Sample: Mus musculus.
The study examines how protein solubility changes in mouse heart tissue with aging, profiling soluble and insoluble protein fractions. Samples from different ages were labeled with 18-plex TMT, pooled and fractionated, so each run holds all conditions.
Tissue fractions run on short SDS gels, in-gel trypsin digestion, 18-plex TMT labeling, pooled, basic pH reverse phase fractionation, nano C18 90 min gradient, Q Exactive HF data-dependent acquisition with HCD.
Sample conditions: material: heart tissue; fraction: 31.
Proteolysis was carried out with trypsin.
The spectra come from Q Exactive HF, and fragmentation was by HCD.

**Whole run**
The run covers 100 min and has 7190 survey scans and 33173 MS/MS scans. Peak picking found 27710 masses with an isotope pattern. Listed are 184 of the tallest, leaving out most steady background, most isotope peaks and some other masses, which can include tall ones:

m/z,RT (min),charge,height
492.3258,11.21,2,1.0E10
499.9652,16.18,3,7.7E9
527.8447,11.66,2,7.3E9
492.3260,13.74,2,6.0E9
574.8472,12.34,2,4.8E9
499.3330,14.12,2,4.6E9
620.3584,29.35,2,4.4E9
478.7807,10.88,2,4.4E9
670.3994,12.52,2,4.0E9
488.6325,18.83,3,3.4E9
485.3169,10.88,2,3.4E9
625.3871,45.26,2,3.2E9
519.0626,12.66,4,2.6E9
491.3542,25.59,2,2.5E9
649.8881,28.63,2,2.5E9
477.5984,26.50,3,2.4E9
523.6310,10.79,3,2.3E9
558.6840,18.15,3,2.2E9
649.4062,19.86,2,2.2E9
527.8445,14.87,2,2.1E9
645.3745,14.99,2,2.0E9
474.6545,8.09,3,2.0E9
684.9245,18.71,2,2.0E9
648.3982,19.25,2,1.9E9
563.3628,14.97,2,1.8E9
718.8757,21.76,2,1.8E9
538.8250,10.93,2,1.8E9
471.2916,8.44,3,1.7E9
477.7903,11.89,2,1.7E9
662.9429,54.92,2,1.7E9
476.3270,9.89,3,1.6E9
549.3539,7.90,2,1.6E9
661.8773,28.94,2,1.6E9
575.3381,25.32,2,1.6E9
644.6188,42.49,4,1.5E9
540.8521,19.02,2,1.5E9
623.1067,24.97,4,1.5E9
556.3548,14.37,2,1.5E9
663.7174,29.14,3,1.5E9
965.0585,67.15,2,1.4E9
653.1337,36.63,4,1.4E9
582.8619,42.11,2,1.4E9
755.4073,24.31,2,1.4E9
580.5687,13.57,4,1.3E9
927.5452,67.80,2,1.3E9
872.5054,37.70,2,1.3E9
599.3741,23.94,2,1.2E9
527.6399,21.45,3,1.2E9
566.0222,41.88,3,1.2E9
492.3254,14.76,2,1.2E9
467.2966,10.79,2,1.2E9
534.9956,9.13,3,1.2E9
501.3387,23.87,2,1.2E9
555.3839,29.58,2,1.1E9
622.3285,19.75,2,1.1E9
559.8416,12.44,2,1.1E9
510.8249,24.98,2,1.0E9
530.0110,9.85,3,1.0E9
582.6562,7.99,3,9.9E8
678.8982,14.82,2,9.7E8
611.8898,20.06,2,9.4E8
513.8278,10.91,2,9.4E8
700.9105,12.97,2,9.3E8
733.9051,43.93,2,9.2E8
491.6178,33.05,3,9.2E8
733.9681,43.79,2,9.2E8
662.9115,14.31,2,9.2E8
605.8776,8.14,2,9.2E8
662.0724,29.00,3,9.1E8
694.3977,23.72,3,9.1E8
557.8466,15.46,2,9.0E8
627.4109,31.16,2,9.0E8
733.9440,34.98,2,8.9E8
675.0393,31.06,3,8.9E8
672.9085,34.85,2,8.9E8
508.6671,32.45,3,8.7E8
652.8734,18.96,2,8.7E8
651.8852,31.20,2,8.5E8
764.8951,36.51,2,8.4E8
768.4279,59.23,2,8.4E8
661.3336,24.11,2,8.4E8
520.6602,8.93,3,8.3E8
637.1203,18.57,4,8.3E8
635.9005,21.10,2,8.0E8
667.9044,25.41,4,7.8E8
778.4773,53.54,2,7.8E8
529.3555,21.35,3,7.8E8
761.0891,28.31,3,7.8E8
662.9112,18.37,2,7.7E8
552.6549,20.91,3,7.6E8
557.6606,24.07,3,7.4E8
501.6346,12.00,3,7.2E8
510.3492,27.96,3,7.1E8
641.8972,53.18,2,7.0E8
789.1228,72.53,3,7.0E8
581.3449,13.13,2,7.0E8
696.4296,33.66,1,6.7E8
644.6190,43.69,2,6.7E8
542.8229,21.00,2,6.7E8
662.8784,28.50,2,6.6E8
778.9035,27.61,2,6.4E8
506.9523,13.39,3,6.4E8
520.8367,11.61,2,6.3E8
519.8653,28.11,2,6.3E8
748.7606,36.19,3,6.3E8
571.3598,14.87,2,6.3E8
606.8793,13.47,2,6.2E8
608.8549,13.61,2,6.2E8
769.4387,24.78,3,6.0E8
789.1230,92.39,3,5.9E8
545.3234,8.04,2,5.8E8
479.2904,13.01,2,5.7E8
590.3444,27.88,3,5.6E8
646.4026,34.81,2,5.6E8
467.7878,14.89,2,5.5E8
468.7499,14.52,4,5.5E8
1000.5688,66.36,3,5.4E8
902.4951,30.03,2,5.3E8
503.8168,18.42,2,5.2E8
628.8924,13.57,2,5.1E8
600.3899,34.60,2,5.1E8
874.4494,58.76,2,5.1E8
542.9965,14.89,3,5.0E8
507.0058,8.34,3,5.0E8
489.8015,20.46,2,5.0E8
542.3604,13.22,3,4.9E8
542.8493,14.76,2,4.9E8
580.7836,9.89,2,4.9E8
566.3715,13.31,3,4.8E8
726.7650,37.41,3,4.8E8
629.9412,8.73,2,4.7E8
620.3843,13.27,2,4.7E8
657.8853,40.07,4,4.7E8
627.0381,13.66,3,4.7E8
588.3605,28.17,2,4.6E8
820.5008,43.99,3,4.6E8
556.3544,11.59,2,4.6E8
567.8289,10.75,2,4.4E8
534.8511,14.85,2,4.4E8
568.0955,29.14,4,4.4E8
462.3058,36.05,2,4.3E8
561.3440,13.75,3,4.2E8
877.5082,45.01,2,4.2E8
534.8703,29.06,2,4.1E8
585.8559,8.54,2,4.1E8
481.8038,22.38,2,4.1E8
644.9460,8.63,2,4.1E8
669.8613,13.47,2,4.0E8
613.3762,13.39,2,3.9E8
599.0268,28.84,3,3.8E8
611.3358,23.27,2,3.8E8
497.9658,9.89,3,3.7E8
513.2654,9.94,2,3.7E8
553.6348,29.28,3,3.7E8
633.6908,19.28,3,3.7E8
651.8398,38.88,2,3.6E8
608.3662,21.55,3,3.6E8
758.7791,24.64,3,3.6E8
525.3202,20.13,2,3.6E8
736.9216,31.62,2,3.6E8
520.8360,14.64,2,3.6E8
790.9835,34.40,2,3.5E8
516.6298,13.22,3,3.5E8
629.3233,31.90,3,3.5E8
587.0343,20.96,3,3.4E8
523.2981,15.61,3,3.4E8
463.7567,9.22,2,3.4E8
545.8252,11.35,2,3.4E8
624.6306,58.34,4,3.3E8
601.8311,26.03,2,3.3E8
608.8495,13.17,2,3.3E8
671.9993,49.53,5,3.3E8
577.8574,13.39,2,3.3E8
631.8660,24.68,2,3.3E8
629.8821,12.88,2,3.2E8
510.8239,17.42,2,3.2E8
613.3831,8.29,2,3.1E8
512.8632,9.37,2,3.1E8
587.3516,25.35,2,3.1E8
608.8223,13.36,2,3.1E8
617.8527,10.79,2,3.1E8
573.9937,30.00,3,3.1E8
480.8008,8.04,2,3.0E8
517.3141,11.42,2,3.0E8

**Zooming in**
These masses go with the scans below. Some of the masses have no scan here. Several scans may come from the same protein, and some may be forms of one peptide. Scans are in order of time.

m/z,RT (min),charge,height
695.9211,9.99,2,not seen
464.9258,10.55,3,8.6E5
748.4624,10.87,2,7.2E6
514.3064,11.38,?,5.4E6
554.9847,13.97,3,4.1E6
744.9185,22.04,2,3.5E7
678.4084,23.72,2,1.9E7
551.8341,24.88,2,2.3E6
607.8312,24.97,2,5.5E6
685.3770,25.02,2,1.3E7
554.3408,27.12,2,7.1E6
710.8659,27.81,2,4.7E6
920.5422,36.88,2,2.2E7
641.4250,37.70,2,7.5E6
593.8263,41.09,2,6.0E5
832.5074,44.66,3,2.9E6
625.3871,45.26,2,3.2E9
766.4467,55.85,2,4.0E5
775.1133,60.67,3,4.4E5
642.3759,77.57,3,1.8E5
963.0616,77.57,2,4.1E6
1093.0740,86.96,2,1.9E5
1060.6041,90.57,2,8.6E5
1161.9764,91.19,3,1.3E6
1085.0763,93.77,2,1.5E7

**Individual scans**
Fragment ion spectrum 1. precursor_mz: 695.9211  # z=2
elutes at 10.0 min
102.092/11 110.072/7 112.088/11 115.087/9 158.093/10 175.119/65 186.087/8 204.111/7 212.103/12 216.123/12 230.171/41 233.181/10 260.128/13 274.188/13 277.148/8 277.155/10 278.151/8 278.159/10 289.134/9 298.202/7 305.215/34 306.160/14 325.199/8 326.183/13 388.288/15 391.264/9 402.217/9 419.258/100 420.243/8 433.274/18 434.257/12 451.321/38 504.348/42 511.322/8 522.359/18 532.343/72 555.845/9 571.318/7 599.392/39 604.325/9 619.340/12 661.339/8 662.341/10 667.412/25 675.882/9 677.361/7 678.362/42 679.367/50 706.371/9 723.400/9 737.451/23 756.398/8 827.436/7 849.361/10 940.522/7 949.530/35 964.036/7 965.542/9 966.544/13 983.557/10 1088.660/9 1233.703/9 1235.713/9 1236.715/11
Peak labels: 419.258 -> b_1; 451.321 -> y_1; 305.215 -> intact tag; 619.340 -> b_3; 391.264 -> a_1; 756.398 -> b_4; 110.072 -> imm H; 940.522 -> b_6; 827.436 -> b_5
ID: (tmtpro)-NEAHAIK(tmtpro) (60%); else something unlisted (40%)

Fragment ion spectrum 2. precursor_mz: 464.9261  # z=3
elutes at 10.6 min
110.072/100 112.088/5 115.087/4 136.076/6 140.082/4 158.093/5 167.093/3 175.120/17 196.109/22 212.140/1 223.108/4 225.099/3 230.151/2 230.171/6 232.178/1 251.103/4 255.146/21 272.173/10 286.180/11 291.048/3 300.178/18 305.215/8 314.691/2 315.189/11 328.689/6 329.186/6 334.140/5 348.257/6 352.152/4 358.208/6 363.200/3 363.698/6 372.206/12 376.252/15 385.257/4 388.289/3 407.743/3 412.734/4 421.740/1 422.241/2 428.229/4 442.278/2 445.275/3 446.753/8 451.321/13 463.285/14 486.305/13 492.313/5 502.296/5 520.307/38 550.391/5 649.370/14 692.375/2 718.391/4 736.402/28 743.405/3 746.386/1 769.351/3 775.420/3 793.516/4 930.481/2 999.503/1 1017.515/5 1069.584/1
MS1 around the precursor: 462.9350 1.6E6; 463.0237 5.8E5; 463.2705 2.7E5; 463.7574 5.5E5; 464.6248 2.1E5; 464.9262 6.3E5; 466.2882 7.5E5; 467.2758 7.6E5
Peak labels: 110.072 -> imm H; 520.307 -> b_3; 736.402 -> y_6; 255.146 -> y_2-NH3; 175.120 -> y_1; 376.252 -> b_1; 649.370 -> y_5; 463.285 -> b_2; 486.305 -> y_4; 272.173 -> y_2; 305.215 -> intact tag; 363.698 -> b_5-H2O++; 348.257 -> a_1; 329.186 -> b_4++; 136.076 -> imm Y; 502.296 -> b_3-H2O; 334.140 -> internal SYT-H2O; 492.313 -> a_3; 112.088 -> imm R-NH3; 158.093 -> y_1-NH3; 1017.515 -> y_9; 385.257 -> y_3; 223.108 -> internal SY-CO; 352.152 -> internal SYT; 428.229 -> y_7-H2O++; 718.391 -> y_6-H2O; 251.103 -> internal SY; 225.099 -> internal HS; 445.275 -> b_2-H2O; 930.481 -> y_8; 999.503 -> y_9-H2O
ID: (tmtpro)-ASGHSYTLPR (99%)

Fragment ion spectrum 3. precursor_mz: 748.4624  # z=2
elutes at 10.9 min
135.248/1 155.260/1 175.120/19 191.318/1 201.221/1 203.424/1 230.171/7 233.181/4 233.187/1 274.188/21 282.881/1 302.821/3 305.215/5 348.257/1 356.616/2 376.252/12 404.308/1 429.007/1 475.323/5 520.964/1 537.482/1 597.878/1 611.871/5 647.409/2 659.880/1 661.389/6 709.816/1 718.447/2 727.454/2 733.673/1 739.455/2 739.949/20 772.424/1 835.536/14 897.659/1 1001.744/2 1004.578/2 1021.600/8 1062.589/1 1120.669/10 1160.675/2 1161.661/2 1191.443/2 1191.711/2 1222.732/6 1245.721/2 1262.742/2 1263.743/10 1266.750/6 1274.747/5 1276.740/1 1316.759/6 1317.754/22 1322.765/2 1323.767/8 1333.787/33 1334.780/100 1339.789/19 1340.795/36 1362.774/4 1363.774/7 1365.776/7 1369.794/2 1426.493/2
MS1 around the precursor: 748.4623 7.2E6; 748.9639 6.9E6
Peak labels: 274.188 -> y_2; 739.949 -> precursor-NH3++; 175.120 -> y_1; 835.536 -> y_4; 376.252 -> b_1; 1120.669 -> y_7; 1021.600 -> y_6; 1222.732 -> b_6; 661.389 -> b_4; 305.215 -> intact tag; 475.323 -> b_2; 611.871 -> b_6++; 1004.578 -> y_6-NH3; 718.447 -> internal VGEK(tmtpro); 739.455 -> precursor-H2O++; 348.257 -> a_1
ID: (tmtpro)-AVGEK(tmtpro)EVR (95%)

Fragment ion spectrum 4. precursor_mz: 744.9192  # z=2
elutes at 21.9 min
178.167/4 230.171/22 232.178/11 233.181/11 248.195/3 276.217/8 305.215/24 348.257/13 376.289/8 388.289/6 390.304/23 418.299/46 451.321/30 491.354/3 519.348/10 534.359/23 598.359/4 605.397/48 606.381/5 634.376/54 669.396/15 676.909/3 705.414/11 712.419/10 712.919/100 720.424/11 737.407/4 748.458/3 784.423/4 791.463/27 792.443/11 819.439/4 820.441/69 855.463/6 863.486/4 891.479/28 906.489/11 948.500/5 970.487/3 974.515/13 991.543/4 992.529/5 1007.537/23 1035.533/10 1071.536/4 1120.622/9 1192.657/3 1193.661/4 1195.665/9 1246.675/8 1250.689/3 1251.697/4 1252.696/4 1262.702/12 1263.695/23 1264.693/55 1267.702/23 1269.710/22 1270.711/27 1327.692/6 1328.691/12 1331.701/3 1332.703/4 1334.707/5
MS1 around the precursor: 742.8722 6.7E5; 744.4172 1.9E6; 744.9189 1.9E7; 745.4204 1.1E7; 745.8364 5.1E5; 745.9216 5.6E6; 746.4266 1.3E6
Peak labels: 712.919 -> precursor-CH4SO++; 820.441 -> b_5; 634.376 -> b_3; 605.397 -> y_3-CH4SO; 418.299 -> b_1; 451.321 -> y_1; 891.479 -> b_6; 791.463 -> y_5-CH4SO; 305.215 -> intact tag; 1007.537 -> y_7-CH4SO; 534.359 -> y_2-CH4SO; 390.304 -> a_1; 669.396 -> y_3; 974.515 -> b_7-CH4SO; 906.489 -> y_6-CH4SO; 720.424 -> y_4-CH4SO; 705.414 -> b_4; 792.443 -> a_5; 519.348 -> b_2; 855.463 -> y_5; 606.381 -> a_3; 1071.536 -> y_7; 598.359 -> y_2; 784.423 -> y_4; 863.486 -> a_6; 491.354 -> a_2; 970.487 -> y_6
ID: (tmtpro)-LTDADAM(ox)K(tmtpro) (99%)

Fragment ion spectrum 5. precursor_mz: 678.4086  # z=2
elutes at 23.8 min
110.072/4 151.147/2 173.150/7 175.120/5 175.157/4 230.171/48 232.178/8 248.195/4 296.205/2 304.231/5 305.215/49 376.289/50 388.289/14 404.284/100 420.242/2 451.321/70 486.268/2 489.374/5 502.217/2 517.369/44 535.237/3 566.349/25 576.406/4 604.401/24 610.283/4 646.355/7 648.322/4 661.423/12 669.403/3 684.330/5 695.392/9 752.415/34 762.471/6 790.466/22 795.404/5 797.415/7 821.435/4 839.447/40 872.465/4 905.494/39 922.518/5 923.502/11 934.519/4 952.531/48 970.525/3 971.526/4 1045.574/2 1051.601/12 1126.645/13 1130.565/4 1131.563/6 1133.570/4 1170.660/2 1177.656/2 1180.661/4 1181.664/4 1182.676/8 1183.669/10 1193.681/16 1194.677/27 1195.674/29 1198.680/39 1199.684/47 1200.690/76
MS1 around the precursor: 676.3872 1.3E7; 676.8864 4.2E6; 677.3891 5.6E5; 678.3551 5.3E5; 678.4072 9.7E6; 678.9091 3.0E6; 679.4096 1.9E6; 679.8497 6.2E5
Peak labels: 404.284 -> b_1; 451.321 -> y_1; 376.289 -> a_1; 305.215 -> intact tag; 952.531 -> y_6; 517.369 -> b_2; 839.447 -> y_5; 905.494 -> b_6; 752.415 -> y_4; 566.349 -> y_2; 604.401 -> b_3; 790.466 -> b_5; 661.423 -> b_4; 695.392 -> y_3; 762.471 -> a_5; 489.374 -> a_2; 934.519 -> y_6-H2O; 821.435 -> y_5-H2O; 576.406 -> a_3; 669.403 -> precursor-H2O++
ID: (tmtpro)-VLSGEDK(tmtpro) (99%)

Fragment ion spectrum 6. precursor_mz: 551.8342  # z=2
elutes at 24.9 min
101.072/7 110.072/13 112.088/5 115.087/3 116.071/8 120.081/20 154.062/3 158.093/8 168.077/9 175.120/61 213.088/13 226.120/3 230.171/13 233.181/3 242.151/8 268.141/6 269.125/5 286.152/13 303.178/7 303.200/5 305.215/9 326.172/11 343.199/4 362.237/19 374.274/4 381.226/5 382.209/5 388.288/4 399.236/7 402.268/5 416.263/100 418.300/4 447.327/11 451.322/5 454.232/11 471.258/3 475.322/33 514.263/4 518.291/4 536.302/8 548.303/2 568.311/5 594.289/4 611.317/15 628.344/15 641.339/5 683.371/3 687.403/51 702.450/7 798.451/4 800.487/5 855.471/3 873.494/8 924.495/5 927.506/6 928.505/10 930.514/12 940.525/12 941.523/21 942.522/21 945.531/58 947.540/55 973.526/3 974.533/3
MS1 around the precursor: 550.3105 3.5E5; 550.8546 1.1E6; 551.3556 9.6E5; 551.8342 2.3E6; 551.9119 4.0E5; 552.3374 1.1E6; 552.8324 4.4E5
Peak labels: 416.263 -> y_3; 175.120 -> y_1; 687.403 -> b_4; 475.322 -> b_2; 362.237 -> b_1; 611.317 -> y_5-NH3; 628.344 -> y_5; 213.088 -> internal PD; 286.152 -> y_2-NH3; 447.327 -> a_2; 326.172 -> internal LPD; 454.232 -> internal PDLQ; 305.215 -> intact tag; 158.093 -> y_1-NH3; 242.151 -> internal LQ; 303.178 -> y_2; 399.236 -> y_3-NH3; 101.072 -> imm Q; 112.088 -> imm R-NH3; 800.487 -> b_5; 514.263 -> y_4-NH3
ID: (tmtpro)-GLPDLQR (95%)

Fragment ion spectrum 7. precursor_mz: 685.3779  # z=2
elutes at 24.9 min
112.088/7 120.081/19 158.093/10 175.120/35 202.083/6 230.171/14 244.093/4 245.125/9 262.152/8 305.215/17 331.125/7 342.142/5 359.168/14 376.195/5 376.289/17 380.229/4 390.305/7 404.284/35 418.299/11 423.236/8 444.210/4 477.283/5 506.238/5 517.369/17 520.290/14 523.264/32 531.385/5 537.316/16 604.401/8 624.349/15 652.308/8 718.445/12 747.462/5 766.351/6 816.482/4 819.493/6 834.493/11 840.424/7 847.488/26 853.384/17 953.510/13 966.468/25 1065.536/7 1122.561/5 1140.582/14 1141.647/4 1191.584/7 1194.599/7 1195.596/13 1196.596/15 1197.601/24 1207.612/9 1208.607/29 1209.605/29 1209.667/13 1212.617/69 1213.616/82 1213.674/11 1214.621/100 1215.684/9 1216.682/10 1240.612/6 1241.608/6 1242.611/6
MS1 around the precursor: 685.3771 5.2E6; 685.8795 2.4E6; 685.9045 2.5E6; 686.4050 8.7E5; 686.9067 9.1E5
Peak labels: 404.284 -> b_1; 175.120 -> y_1; 523.264 -> y_4; 847.488 -> b_5; 966.468 -> y_8; 120.081 -> imm F; 376.289 -> a_1; 853.384 -> y_7; 517.369 -> b_2; 305.215 -> intact tag; 359.168 -> y_3-NH3; 718.445 -> b_4; 158.093 -> y_1-NH3; 245.125 -> y_2-NH3; 604.401 -> b_3; 652.308 -> y_5; 262.152 -> y_2; 331.125 -> internal SNE; 112.088 -> imm R-NH3; 819.493 -> a_5; 766.351 -> y_6; 376.195 -> y_3; 506.238 -> y_4-NH3; 444.210 -> internal ISNE
ID: (tmtpro)-VISNEFNSR (99%)
Looks chimeric with: (tmtpro)-ILSESPPPAR/2 at m/z 685.90, with 531.385 -> b_2; 537.316 -> y_5; 624.349 -> y_6; 747.462 -> b_4; 834.493 -> b_5; 840.424 -> y_8; 953.510 -> y_9

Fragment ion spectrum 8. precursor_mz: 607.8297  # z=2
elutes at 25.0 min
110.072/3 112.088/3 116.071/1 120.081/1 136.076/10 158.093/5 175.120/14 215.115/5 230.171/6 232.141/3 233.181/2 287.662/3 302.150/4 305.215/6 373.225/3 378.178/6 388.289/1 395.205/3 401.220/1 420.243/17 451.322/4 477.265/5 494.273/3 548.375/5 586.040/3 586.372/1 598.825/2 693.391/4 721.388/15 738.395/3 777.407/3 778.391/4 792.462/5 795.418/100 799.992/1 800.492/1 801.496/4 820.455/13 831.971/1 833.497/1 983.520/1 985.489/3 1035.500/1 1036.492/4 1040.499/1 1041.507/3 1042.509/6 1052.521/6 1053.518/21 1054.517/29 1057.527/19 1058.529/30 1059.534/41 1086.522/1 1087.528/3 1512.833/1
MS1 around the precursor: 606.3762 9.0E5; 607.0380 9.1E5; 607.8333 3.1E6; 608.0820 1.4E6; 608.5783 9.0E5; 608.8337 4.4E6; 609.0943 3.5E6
Peak labels: 795.418 -> y_7; 420.243 -> b_1; 721.388 -> b_4; 175.120 -> y_1; 820.455 -> b_5; 136.076 -> imm Y; 378.178 -> y_3-NH3; 305.215 -> intact tag; 477.265 -> b_2; 792.462 -> a_5; 158.093 -> y_1-NH3; 215.115 -> y_2-NH3; 693.391 -> a_4; 778.391 -> y_7-NH3; 302.150 -> internal GPF; 395.205 -> y_3; 232.141 -> y_2; 738.395 -> y_6; 494.273 -> y_4; 112.088 -> imm R-NH3; 598.825 -> precursor-H2O++; 120.081 -> imm F; 401.220 -> internal GPFV; 983.520 -> b_6
ID: (tmtpro)-DGPFVYGR (99%)

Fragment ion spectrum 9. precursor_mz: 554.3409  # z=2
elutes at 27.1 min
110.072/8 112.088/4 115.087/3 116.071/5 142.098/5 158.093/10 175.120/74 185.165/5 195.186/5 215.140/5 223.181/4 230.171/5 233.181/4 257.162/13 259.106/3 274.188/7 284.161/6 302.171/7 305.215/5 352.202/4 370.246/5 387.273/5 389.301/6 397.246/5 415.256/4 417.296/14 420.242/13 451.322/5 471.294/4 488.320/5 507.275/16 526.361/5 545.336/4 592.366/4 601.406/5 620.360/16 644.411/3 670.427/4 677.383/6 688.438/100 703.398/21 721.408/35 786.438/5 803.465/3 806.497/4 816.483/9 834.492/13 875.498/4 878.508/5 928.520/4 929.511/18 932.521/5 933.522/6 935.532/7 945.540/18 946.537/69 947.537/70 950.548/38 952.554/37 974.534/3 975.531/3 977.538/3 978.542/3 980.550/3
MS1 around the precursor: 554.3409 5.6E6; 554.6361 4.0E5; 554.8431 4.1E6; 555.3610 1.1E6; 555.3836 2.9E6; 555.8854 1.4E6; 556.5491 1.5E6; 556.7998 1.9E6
Peak labels: 688.438 -> y_6; 175.120 -> y_1; 721.408 -> b_4; 703.398 -> b_4-H2O; 620.360 -> b_3; 507.275 -> b_2; 834.492 -> b_5; 420.242 -> b_1; 257.162 -> y_2-NH3; 158.093 -> y_1-NH3; 816.483 -> b_5-H2O; 302.171 -> internal SLT; 274.188 -> y_2; 284.161 -> internal SLT-H2O; 305.215 -> intact tag; 387.273 -> y_3; 215.140 -> internal LT; 488.320 -> y_4; 370.246 -> y_3-NH3; 601.406 -> y_5; 112.088 -> imm R-NH3; 592.366 -> a_3; 545.336 -> precursor-H2O++; 415.256 -> internal SLTL; 670.427 -> y_6-H2O; 471.294 -> y_4-NH3; 806.497 -> a_5
ID: (tmtpro)-DSLTLVR (99%)

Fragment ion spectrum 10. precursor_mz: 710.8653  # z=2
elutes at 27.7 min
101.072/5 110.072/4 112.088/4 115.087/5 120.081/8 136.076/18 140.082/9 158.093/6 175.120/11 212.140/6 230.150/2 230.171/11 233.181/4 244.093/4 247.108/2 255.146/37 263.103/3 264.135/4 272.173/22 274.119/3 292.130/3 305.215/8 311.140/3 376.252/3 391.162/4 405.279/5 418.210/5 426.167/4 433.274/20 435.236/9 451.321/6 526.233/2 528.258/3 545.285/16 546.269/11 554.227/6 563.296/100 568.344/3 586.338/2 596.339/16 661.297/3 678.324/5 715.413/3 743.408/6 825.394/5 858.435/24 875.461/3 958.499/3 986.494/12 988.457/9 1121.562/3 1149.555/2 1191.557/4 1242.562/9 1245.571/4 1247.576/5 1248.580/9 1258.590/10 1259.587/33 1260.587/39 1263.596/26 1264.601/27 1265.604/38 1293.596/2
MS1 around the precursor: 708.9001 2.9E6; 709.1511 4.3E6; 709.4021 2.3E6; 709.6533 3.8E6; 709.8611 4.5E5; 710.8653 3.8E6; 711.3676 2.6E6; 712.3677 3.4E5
Peak labels: 563.296 -> y_4; 255.146 -> y_2-NH3; 858.435 -> b_4; 272.173 -> y_2; 433.274 -> b_1; 136.076 -> imm Y; 596.339 -> b_2; 545.285 -> y_4-H2O; 986.494 -> b_5; 175.120 -> y_1; 546.269 -> y_4-NH3; 435.236 -> y_3; 988.457 -> y_7; 120.081 -> imm F; 305.215 -> intact tag; 554.227 -> internal YFDQ; 158.093 -> y_1-NH3; 743.408 -> b_3; 678.324 -> y_5; 418.210 -> y_3-NH3; 405.279 -> a_1; 825.394 -> y_6; 101.072 -> imm Q; 112.088 -> imm R-NH3; 426.167 -> internal YFD; 244.093 -> internal DQ; 391.162 -> internal FDQ; 264.135 -> internal QY-CO; 263.103 -> internal FD; 568.344 -> a_2; 958.499 -> a_5; 311.140 -> internal YF; 715.413 -> a_3; 1121.562 -> a_6; 292.130 -> internal QY; 661.297 -> y_5-NH3; 1149.555 -> b_6
ID: (tmtpro)-QYFDQYPR (99%)

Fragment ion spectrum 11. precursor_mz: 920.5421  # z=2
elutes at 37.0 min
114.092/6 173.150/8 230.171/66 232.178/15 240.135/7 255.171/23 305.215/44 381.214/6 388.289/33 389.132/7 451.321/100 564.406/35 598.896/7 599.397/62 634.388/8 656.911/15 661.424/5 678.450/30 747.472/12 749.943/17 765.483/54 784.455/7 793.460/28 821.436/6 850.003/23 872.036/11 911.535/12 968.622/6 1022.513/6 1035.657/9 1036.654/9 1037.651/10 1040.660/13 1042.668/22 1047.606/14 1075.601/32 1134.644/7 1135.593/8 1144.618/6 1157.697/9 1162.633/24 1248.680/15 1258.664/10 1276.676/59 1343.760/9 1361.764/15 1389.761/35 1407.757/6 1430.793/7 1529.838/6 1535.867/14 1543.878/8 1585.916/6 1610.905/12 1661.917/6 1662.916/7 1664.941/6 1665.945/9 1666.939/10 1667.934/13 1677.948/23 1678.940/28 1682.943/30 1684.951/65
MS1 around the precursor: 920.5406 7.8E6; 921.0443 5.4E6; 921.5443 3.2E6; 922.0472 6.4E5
Peak labels: 451.321 -> y_1; 599.397 -> y_5++; 1276.676 -> b_9; 765.483 -> y_4; 305.215 -> intact tag; 1389.761 -> b_10; 564.406 -> y_2; 1075.601 -> b_7; 678.450 -> y_3; 793.460 -> y_9++; 1162.633 -> b_8; 255.171 -> b_2; 850.003 -> y_10++; 749.943 -> y_8++; 656.911 -> y_6++; 1248.680 -> a_9; 1361.764 -> a_10; 1047.606 -> a_7; 911.535 -> precursor-H2O++; 747.472 -> y_4-H2O; 1258.664 -> b_9-H2O; 634.388 -> internal K(tmtpro)SN; 1134.644 -> a_8; 389.132 -> internal SGED; 784.455 -> y_9-H2O++; 381.214 -> b_4-H2O; 1585.916 -> y_9; 1144.618 -> b_8-H2O; 114.092 -> a_1; 661.424 -> y_3-NH3
ID: (ac)-VLSGEDK(tmtpro)SNIK(tmtpro) (99%)

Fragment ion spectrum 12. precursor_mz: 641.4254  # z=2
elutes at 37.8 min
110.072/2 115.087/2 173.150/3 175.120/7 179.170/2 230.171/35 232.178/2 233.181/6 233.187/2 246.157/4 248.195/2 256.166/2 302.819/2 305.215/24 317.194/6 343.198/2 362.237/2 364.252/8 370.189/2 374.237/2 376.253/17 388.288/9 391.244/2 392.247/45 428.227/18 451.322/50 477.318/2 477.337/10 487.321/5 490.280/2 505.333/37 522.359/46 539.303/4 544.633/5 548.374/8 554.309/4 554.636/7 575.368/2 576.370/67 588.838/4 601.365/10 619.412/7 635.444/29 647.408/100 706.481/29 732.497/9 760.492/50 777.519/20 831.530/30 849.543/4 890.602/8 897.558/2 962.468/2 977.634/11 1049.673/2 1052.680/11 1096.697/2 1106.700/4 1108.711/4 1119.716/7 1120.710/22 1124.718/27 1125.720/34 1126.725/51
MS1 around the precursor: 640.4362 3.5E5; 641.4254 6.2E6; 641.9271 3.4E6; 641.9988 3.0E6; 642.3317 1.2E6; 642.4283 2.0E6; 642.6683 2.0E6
Peak labels: 647.408 -> b_4; 576.370 -> b_3; 760.492 -> b_5; 451.322 -> y_1; 522.359 -> y_2; 392.247 -> b_1; 505.333 -> b_2; 831.530 -> b_6; 635.444 -> y_3; 706.481 -> y_4; 305.215 -> intact tag; 777.519 -> y_5; 477.337 -> a_2; 732.497 -> a_5; 548.374 -> a_3; 890.602 -> y_6; 364.252 -> a_1; 619.412 -> a_4; 487.321 -> b_2-H2O; 256.166 -> internal LAA
ID: (tmtpro)-SLAALAK(tmtpro) (99%)

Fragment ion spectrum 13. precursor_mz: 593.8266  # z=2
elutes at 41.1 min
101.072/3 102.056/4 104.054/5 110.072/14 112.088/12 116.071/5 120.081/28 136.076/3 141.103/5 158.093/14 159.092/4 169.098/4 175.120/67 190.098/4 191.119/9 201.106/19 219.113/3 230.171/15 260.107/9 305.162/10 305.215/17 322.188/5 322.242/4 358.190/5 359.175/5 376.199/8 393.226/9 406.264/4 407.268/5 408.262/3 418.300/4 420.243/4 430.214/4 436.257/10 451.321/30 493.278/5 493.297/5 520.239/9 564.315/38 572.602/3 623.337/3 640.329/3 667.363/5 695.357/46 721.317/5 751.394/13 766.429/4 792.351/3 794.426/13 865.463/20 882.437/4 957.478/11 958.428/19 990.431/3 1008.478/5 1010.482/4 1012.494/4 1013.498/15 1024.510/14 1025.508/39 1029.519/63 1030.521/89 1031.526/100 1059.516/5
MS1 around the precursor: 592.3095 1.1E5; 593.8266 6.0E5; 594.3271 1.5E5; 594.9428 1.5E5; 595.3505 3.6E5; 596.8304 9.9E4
Peak labels: 175.120 -> y_1; 695.357 -> b_4; 564.315 -> b_3; 120.081 -> imm F; 865.463 -> b_6; 305.215 -> intact tag; 158.093 -> y_1-NH3; 794.426 -> b_5; 751.394 -> y_7; 112.088 -> imm R-NH3; 436.257 -> b_1; 305.162 -> y_2-NH3; 260.107 -> internal GAM; 393.226 -> y_3; 376.199 -> y_7++; 359.175 -> internal GAMV; 104.054 -> imm M; 322.188 -> y_2; 493.278 -> b_2; 667.363 -> a_4; 766.429 -> a_5; 623.337 -> y_5; 408.262 -> a_1
ID: (tmtpro)-MGAMVAFR (99%)

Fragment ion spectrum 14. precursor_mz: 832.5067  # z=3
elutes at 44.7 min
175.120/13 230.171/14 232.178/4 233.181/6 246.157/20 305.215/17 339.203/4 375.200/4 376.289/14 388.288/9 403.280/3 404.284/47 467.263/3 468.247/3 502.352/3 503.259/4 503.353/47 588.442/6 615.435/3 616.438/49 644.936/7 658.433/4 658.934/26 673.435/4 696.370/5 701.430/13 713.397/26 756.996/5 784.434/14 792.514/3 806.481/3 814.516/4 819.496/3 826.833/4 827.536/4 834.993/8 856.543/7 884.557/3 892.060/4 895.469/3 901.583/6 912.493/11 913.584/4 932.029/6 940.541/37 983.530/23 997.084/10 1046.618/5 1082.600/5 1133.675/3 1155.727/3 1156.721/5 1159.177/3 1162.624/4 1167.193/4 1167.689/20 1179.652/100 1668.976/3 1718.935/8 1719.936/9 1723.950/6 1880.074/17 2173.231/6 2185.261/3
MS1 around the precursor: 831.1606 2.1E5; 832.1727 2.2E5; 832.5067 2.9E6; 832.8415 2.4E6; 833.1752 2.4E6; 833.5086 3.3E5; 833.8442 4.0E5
Peak labels: 1179.652 -> y_11; 616.438 -> b_3; 404.284 -> b_1; 503.353 -> b_2; 940.541 -> y_15++; 658.934 -> b_7++; 713.397 -> y_6; 983.530 -> y_9; 246.157 -> y_2; 1880.074 -> y_15; 305.215 -> intact tag; 784.434 -> y_7; 376.289 -> a_1; 175.120 -> y_1; 701.430 -> internal PNGK(tmtpro); 912.493 -> y_8; 997.084 -> y_16++; 834.993 -> y_13++; 856.543 -> b_11++; 588.442 -> a_3; 932.029 -> y_15-NH3++; 1082.600 -> y_10; 696.370 -> y_6-NH3; 756.996 -> b_9++; 1046.618 -> y_17++; 892.060 -> b_12++; 339.203 -> internal PLQ; 826.833 -> precursor-NH3+++; 503.259 -> y_4; 1162.624 -> y_11-NH3; 827.536 -> b_5; 375.200 -> y_3; 1668.976 -> y_13; 884.557 -> b_6; 792.514 -> b_10++; 468.247 -> internal PLQE; 806.481 -> y_12++; 467.263 -> internal PVAQA; 895.469 -> y_8-NH3
ID: (tmtpro)-VVLPNGK(tmtpro)PVAQAPLQEAR (99%)

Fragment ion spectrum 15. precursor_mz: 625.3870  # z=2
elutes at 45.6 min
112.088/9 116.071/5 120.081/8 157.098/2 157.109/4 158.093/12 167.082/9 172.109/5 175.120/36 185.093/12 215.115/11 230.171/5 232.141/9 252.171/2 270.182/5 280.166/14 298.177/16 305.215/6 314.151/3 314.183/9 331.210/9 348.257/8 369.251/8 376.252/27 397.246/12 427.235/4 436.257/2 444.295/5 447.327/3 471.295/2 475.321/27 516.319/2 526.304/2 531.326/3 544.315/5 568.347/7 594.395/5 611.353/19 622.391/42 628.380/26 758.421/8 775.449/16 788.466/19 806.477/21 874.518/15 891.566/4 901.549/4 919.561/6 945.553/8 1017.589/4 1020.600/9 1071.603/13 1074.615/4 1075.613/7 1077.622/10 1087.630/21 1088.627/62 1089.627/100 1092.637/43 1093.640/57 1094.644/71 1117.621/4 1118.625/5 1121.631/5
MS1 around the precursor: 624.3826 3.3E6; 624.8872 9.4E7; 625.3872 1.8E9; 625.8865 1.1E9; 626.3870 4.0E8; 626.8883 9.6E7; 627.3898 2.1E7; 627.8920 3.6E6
Peak labels: none made
ID: unassigned

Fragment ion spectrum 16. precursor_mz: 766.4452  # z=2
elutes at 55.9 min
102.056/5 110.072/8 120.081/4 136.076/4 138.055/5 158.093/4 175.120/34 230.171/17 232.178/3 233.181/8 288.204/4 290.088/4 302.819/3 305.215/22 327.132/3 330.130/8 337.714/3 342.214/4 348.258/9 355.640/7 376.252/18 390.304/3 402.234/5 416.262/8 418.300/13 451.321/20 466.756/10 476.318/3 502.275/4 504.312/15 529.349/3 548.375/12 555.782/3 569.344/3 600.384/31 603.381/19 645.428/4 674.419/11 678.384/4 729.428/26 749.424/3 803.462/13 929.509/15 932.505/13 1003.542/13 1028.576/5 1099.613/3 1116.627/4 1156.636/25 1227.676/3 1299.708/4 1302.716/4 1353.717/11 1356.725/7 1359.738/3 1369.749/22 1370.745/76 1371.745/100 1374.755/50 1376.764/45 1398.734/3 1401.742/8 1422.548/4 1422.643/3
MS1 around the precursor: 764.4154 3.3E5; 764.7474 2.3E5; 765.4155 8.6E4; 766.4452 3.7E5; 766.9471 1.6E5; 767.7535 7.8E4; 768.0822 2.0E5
Peak labels: 175.120 -> y_1; 600.384 -> y_6; 729.428 -> y_7; 1156.636 -> y_12; 305.215 -> intact tag; 603.381 -> b_4; 376.252 -> b_1; 504.312 -> b_3; 929.509 -> y_9; 1003.542 -> b_8; 803.462 -> b_6; 932.505 -> b_7; 674.419 -> b_5; 348.258 -> a_1; 416.262 -> y_4; 330.130 -> internal AEE; 1028.576 -> y_10; 102.056 -> imm E; 342.214 -> y_3-NH3; 158.093 -> y_1-NH3; 288.204 -> y_2; 1116.627 -> b_9; 529.349 -> y_5; 476.318 -> a_3; 1099.613 -> y_11
ID: (tmtpro)-AGAVAEEALGAIR (99%)

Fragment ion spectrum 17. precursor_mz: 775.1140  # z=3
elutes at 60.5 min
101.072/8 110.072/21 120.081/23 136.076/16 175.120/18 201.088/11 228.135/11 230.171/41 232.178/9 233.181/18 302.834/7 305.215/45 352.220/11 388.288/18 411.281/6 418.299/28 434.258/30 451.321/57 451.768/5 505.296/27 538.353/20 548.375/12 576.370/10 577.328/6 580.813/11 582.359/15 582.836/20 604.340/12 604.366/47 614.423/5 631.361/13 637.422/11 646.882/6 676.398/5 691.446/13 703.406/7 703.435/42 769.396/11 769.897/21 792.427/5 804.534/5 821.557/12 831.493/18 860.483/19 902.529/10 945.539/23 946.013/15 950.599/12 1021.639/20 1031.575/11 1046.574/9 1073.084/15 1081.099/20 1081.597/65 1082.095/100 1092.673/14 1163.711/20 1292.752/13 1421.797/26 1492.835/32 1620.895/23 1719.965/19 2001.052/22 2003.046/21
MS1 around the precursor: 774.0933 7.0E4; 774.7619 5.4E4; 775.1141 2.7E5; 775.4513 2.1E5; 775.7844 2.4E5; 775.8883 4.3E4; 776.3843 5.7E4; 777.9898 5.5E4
Peak labels: 451.321 -> y_1; 604.366 -> b_3; 305.215 -> intact tag; 703.435 -> b_4; 1492.835 -> y_11; 434.258 -> b_1; 505.296 -> b_2; 1421.797 -> y_10; 945.539 -> y_15++; 1620.895 -> y_12; 1163.711 -> y_8; 1021.639 -> y_6; 860.483 -> y_13++; 1719.965 -> y_13; 831.493 -> b_5; 582.359 -> y_8++; 1092.673 -> y_7; 691.446 -> y_3-NH3; 1292.752 -> y_9; 821.557 -> y_4; 950.599 -> y_5; 228.135 -> internal VQ; 201.088 -> internal AE; 1031.575 -> b_7; 902.529 -> b_6; 576.370 -> a_3; 101.072 -> imm Q; 646.882 -> y_9++; 411.281 -> y_4++; 804.534 -> y_4-NH3
ID: (tmtpro)-EAVVQAEEAAAEITRK(tmtpro) (99%)

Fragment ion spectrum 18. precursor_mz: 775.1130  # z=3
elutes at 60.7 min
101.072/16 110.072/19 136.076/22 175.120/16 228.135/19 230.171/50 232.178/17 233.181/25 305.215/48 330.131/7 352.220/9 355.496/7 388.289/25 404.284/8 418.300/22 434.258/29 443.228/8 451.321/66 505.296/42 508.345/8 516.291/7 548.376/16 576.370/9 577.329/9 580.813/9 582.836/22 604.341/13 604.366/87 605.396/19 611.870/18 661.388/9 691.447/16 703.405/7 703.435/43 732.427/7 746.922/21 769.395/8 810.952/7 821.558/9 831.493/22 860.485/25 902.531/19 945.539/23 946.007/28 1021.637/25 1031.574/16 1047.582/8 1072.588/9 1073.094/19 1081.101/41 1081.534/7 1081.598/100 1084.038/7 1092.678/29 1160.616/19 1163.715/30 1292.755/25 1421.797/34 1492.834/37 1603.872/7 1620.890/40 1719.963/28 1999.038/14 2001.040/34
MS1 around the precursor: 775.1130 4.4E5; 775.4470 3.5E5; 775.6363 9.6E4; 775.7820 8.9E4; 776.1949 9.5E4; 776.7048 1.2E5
Same precursor as scan 17 and at about the same time. The peaks in common include scan 17's y_8, y_9, y_10, y_11, y_12, y_13, y_13++ and y_15++.
Peak labels: 604.366 -> b_3; 451.321 -> y_1; 305.215 -> intact tag; 703.435 -> b_4; 505.296 -> b_2; 1620.890 -> y_12; 1492.834 -> y_11; 1421.797 -> y_10; 1163.715 -> y_8; 434.258 -> b_1; 1092.678 -> y_7; 1719.963 -> y_13; 860.485 -> y_13++; 1292.755 -> y_9; 1021.637 -> y_6; 945.539 -> y_15++; 831.493 -> b_5; 746.922 -> y_11++; 228.135 -> internal VQ; 902.531 -> b_6; 1160.616 -> b_8; 1031.574 -> b_7; 101.072 -> imm Q; 691.447 -> y_3-NH3; 576.370 -> a_3; 821.558 -> y_4; 1603.872 -> y_12-NH3; 330.131 -> internal AEE; 810.952 -> y_12++
ID: (tmtpro)-EAVVQAEEAAAEITRK(tmtpro) (99%)

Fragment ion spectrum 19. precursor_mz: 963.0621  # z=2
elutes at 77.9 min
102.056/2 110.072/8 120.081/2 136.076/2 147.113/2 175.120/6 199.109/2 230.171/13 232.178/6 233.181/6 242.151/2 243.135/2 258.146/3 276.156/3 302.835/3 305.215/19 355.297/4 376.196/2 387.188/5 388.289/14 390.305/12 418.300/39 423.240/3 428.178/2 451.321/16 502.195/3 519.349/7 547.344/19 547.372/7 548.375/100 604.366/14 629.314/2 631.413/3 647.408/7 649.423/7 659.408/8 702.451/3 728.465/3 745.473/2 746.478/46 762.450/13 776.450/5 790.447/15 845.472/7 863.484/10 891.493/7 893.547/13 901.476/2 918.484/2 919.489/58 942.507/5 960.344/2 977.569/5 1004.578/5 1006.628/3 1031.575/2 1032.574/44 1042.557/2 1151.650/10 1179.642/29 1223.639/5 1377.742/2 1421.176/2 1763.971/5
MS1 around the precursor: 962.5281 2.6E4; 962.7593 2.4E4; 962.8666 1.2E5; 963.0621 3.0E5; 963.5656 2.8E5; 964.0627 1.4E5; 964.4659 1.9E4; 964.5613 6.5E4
Peak labels: 548.375 -> y_2; 919.489 -> b_5; 746.478 -> y_4; 1032.574 -> b_6; 418.300 -> b_1; 1179.642 -> b_7; 547.344 -> b_2; 305.215 -> intact tag; 451.321 -> y_1; 790.447 -> b_4; 604.366 -> b_3; 893.547 -> y_5; 762.450 -> a_4; 390.305 -> a_1; 1151.650 -> a_7; 649.423 -> y_3; 891.493 -> a_5; 519.349 -> a_2; 1004.578 -> a_6; 728.465 -> y_4-H2O; 502.195 -> internal EGWE; 631.413 -> y_3-H2O; 1006.628 -> y_6; 243.135 -> internal EL; 120.081 -> imm F; 1377.742 -> b_9; 199.109 -> internal PT; 901.476 -> b_5-H2O; 102.056 -> imm E
ID: (tmtpro)-LEGWELFPTPK(tmtpro) (99%)

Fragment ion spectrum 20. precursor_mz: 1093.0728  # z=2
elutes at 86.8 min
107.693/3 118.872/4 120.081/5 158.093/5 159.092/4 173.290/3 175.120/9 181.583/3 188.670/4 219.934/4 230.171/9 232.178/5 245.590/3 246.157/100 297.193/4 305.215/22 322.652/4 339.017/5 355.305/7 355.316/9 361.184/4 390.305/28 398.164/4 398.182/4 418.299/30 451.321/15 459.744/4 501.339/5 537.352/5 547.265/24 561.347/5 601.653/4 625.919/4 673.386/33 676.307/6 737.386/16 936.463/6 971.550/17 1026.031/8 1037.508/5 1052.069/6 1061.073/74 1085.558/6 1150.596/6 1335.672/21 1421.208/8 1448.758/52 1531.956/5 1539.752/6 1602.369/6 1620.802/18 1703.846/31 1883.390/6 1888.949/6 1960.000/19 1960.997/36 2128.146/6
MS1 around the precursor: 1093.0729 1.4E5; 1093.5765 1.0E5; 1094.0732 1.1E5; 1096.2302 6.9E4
Peak labels: 246.157 -> y_2; 1061.073 -> precursor-CH4SO++; 1448.758 -> y_12; 673.386 -> b_4-CH4SO; 1703.846 -> y_15-CH4SO; 418.299 -> b_1; 390.305 -> a_1; 547.265 -> y_4; 305.215 -> intact tag; 1335.672 -> y_11; 1620.802 -> y_14; 971.550 -> b_7-CH4SO; 737.386 -> b_4; 175.120 -> y_1; 676.307 -> y_5; 936.463 -> y_7; 1150.596 -> y_9; 120.081 -> imm F; 1037.508 -> y_8; 501.339 -> b_2-CH4SO; 158.093 -> y_1-NH3; 159.092 -> imm W; 361.184 -> y_3
ID: (tmtpro)-LM(ox)GDLGQLTFLEWDAR (99%)

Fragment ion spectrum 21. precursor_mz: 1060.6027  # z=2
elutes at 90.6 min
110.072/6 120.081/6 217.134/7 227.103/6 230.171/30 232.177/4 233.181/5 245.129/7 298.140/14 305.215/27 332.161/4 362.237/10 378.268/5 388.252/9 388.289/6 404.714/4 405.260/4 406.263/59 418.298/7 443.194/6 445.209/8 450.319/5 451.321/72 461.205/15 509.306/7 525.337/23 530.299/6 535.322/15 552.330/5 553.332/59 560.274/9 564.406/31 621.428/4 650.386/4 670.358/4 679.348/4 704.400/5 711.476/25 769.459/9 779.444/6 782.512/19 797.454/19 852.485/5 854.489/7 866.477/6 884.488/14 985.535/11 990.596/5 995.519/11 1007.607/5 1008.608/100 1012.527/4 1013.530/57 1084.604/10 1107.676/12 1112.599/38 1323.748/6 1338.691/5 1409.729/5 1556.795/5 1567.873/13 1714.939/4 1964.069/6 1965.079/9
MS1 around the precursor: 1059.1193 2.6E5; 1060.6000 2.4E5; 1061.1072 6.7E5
Peak labels: 1008.608 -> y_6; 451.321 -> y_1; 406.263 -> b_1; 553.332 -> b_2; 1013.530 -> b_6; 1112.599 -> b_7; 564.406 -> y_2; 305.215 -> intact tag; 711.476 -> y_3; 525.337 -> a_2; 782.512 -> y_4; 797.454 -> b_4; 535.322 -> b_2-H2O; 461.205 -> internal PFSE; 298.140 -> internal PEA; 884.488 -> b_5; 1567.873 -> y_11; 1107.676 -> y_7; 995.519 -> b_6-H2O; 985.535 -> a_6; 1084.604 -> a_7; 560.274 -> internal PFSEV; 769.459 -> a_4; 445.209 -> internal PEAF; 245.129 -> internal FP; 217.134 -> internal FP-CO; 779.444 -> b_4-H2O; 1323.748 -> y_9; 120.081 -> imm F; 227.103 -> internal PE; 866.477 -> b_5-H2O; 378.268 -> a_1; 1338.691 -> b_9; 1409.729 -> b_10; 1556.795 -> b_11; 990.596 -> y_6-H2O; 1714.939 -> y_12; 332.161 -> internal PFS; 650.386 -> b_3
ID: (tmtpro)-TFPFSEVPEAFLK(tmtpro) (99%)

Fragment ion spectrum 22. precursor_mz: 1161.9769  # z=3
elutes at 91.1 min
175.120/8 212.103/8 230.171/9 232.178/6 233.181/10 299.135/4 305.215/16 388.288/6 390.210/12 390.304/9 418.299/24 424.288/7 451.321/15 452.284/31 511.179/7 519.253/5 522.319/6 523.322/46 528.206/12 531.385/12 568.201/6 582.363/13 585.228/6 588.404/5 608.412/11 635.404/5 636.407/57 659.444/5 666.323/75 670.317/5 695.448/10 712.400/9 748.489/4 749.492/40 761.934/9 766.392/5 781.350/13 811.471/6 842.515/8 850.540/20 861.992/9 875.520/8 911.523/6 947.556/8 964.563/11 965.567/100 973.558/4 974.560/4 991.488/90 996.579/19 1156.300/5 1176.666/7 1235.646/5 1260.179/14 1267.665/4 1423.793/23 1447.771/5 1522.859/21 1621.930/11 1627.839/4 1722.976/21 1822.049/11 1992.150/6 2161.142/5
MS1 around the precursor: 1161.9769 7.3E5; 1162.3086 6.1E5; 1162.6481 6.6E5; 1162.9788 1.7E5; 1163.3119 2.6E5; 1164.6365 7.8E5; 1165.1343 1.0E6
Peak labels: 965.567 -> b_6; 991.488 -> y_8; 666.323 -> y_5; 636.407 -> b_3; 523.322 -> b_2; 749.492 -> b_4; 452.284 -> b_1; 1423.793 -> y_9; 1722.976 -> y_12; 1522.859 -> y_10; 850.540 -> b_5; 996.579 -> y_15++; 305.215 -> intact tag; 1260.179 -> y_20++; 781.350 -> y_6; 528.206 -> internal PNSND; 390.210 -> y_3; 608.412 -> a_3; 1621.930 -> y_11; 1822.049 -> y_13; 761.934 -> y_10++; 861.992 -> y_12++; 712.400 -> y_9++; 175.120 -> y_1; 947.556 -> b_6-H2O; 212.103 -> internal PN; 1176.666 -> b_8; 424.288 -> a_1; 1992.150 -> y_15; 585.228 -> internal PNSNDG; 911.523 -> y_13++; 811.471 -> y_11++; 519.253 -> y_4; 1156.300 -> precursor-NH3+++; 299.135 -> internal PNS
ID: (tmtpro)-FAILTDPNSNDGLVTVVK(tmtpro)PIDFETNR (99%)

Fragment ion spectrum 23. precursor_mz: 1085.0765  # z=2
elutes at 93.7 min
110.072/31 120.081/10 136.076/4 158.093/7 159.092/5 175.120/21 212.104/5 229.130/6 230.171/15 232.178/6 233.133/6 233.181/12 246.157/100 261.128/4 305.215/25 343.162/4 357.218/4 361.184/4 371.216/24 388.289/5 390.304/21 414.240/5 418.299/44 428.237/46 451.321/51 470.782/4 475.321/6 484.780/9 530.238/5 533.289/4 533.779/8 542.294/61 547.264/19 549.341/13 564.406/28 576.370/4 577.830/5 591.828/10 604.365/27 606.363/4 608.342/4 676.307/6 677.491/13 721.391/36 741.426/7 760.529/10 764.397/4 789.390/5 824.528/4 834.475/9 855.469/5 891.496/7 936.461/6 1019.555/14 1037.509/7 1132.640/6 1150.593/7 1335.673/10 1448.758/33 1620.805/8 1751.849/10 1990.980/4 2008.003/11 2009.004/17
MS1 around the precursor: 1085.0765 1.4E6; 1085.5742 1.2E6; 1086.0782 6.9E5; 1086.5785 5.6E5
Against scan 20, the neutral mass is about 15.99 Da lighter. Shared peaks include that scan's y_4, y_5, y_7, y_8, y_9, y_11, y_12 and y_14. Moved by the same mass: that scan's b_4 to 721.391.
Peak labels: 246.157 -> y_2; 418.299 -> b_1; 721.391 -> b_4; 1448.758 -> y_12; 305.215 -> intact tag; 175.120 -> y_1; 390.304 -> a_1; 547.264 -> y_4; 1019.555 -> b_7; 549.341 -> b_2; 1335.673 -> y_11; 120.081 -> imm F; 1751.849 -> y_15; 834.475 -> b_5; 1620.805 -> y_14; 891.496 -> b_6; 1037.509 -> y_8; 158.093 -> y_1-NH3; 1150.593 -> y_9; 936.461 -> y_7; 229.130 -> y_2-NH3; 676.307 -> y_5; 1132.640 -> b_8; 789.390 -> y_6; 159.092 -> imm W; 530.238 -> y_4-NH3; 361.184 -> y_3; 606.363 -> b_3; 343.162 -> internal GDLG
ID: (tmtpro)-LMGDLGQLTFLEWDAR (99%)

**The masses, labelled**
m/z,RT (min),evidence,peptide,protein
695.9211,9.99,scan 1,(tmtpro)-NEAHAIK(tmtpro) (uncertain),-
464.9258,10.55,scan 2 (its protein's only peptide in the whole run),(tmtpro)-ASGHSYTLPR,Upf3b (rests on one peptide)
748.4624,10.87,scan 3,(tmtpro)-AVGEK(tmtpro)EVR,Ndufa9
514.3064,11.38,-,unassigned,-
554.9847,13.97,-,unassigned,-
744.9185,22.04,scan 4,(tmtpro)-LTDADAM(ox)K(tmtpro),Atp5f1a
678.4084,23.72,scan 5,(tmtpro)-VLSGEDK(tmtpro),Hba (or a close relative)
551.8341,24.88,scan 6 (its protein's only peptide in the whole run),(tmtpro)-GLPDLQR,Aacs (rests on one peptide)
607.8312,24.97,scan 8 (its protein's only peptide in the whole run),(tmtpro)-DGPFVYGR,Tfb1m (rests on one peptide)
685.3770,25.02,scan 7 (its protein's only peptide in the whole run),(tmtpro)-VISNEFNSR,Ube3a (rests on one peptide)
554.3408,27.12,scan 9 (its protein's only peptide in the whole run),(tmtpro)-DSLTLVR,F3 (rests on one peptide)
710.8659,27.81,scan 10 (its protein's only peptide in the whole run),(tmtpro)-QYFDQYPR,Tjp1 (rests on one peptide)
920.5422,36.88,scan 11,(ac)-VLSGEDK(tmtpro)SNIK(tmtpro),Hba (or a close relative)
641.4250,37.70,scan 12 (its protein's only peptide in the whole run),(tmtpro)-SLAALAK(tmtpro),Mrpl20 (rests on one peptide)
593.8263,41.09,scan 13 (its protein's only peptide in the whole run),(tmtpro)-MGAMVAFR,Acacb (rests on one peptide)
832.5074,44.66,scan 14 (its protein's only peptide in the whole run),(tmtpro)-VVLPNGK(tmtpro)PVAQAPLQEAR,Xirp1 (rests on one peptide)
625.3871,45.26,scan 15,unassigned,-
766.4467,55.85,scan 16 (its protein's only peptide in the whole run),(tmtpro)-AGAVAEEALGAIR,Abcb4 (rests on one peptide)
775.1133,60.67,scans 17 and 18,(tmtpro)-EAVVQAEEAAAEITRK(tmtpro),Nop56
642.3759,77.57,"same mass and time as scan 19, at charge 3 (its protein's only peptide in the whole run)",(tmtpro)-LEGWELFPTPK(tmtpro),Ndufa11 (rests on one peptide)
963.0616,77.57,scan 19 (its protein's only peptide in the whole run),(tmtpro)-LEGWELFPTPK(tmtpro),Ndufa11 (rests on one peptide)
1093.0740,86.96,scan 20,(tmtpro)-LM(ox)GDLGQLTFLEWDAR,Ndufa9
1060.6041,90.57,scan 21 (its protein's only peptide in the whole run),(tmtpro)-TFPFSEVPEAFLK(tmtpro),Rtn4ip1 (rests on one peptide)
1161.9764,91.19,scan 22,(tmtpro)-FAILTDPNSNDGLVTVVK(tmtpro)PIDFETNR,Cdh2
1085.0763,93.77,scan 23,(tmtpro)-LMGDLGQLTFLEWDAR,Ndufa9

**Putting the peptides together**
- Scans 3, 20 and 23: 2 peptides of NADH dehydrogenase [ubiquinone] 1 alpha subcomplex subunit 9, mitochondrial (Ndufa9, Q9DC69). These scans cover residues 96-111 and 185-192 of its 377 residues.
- Scans 5 and 11: 2 peptides of Hemoglobin subunit alpha (Hba, P01942). These scans cover residues 2-12 of its 142 residues.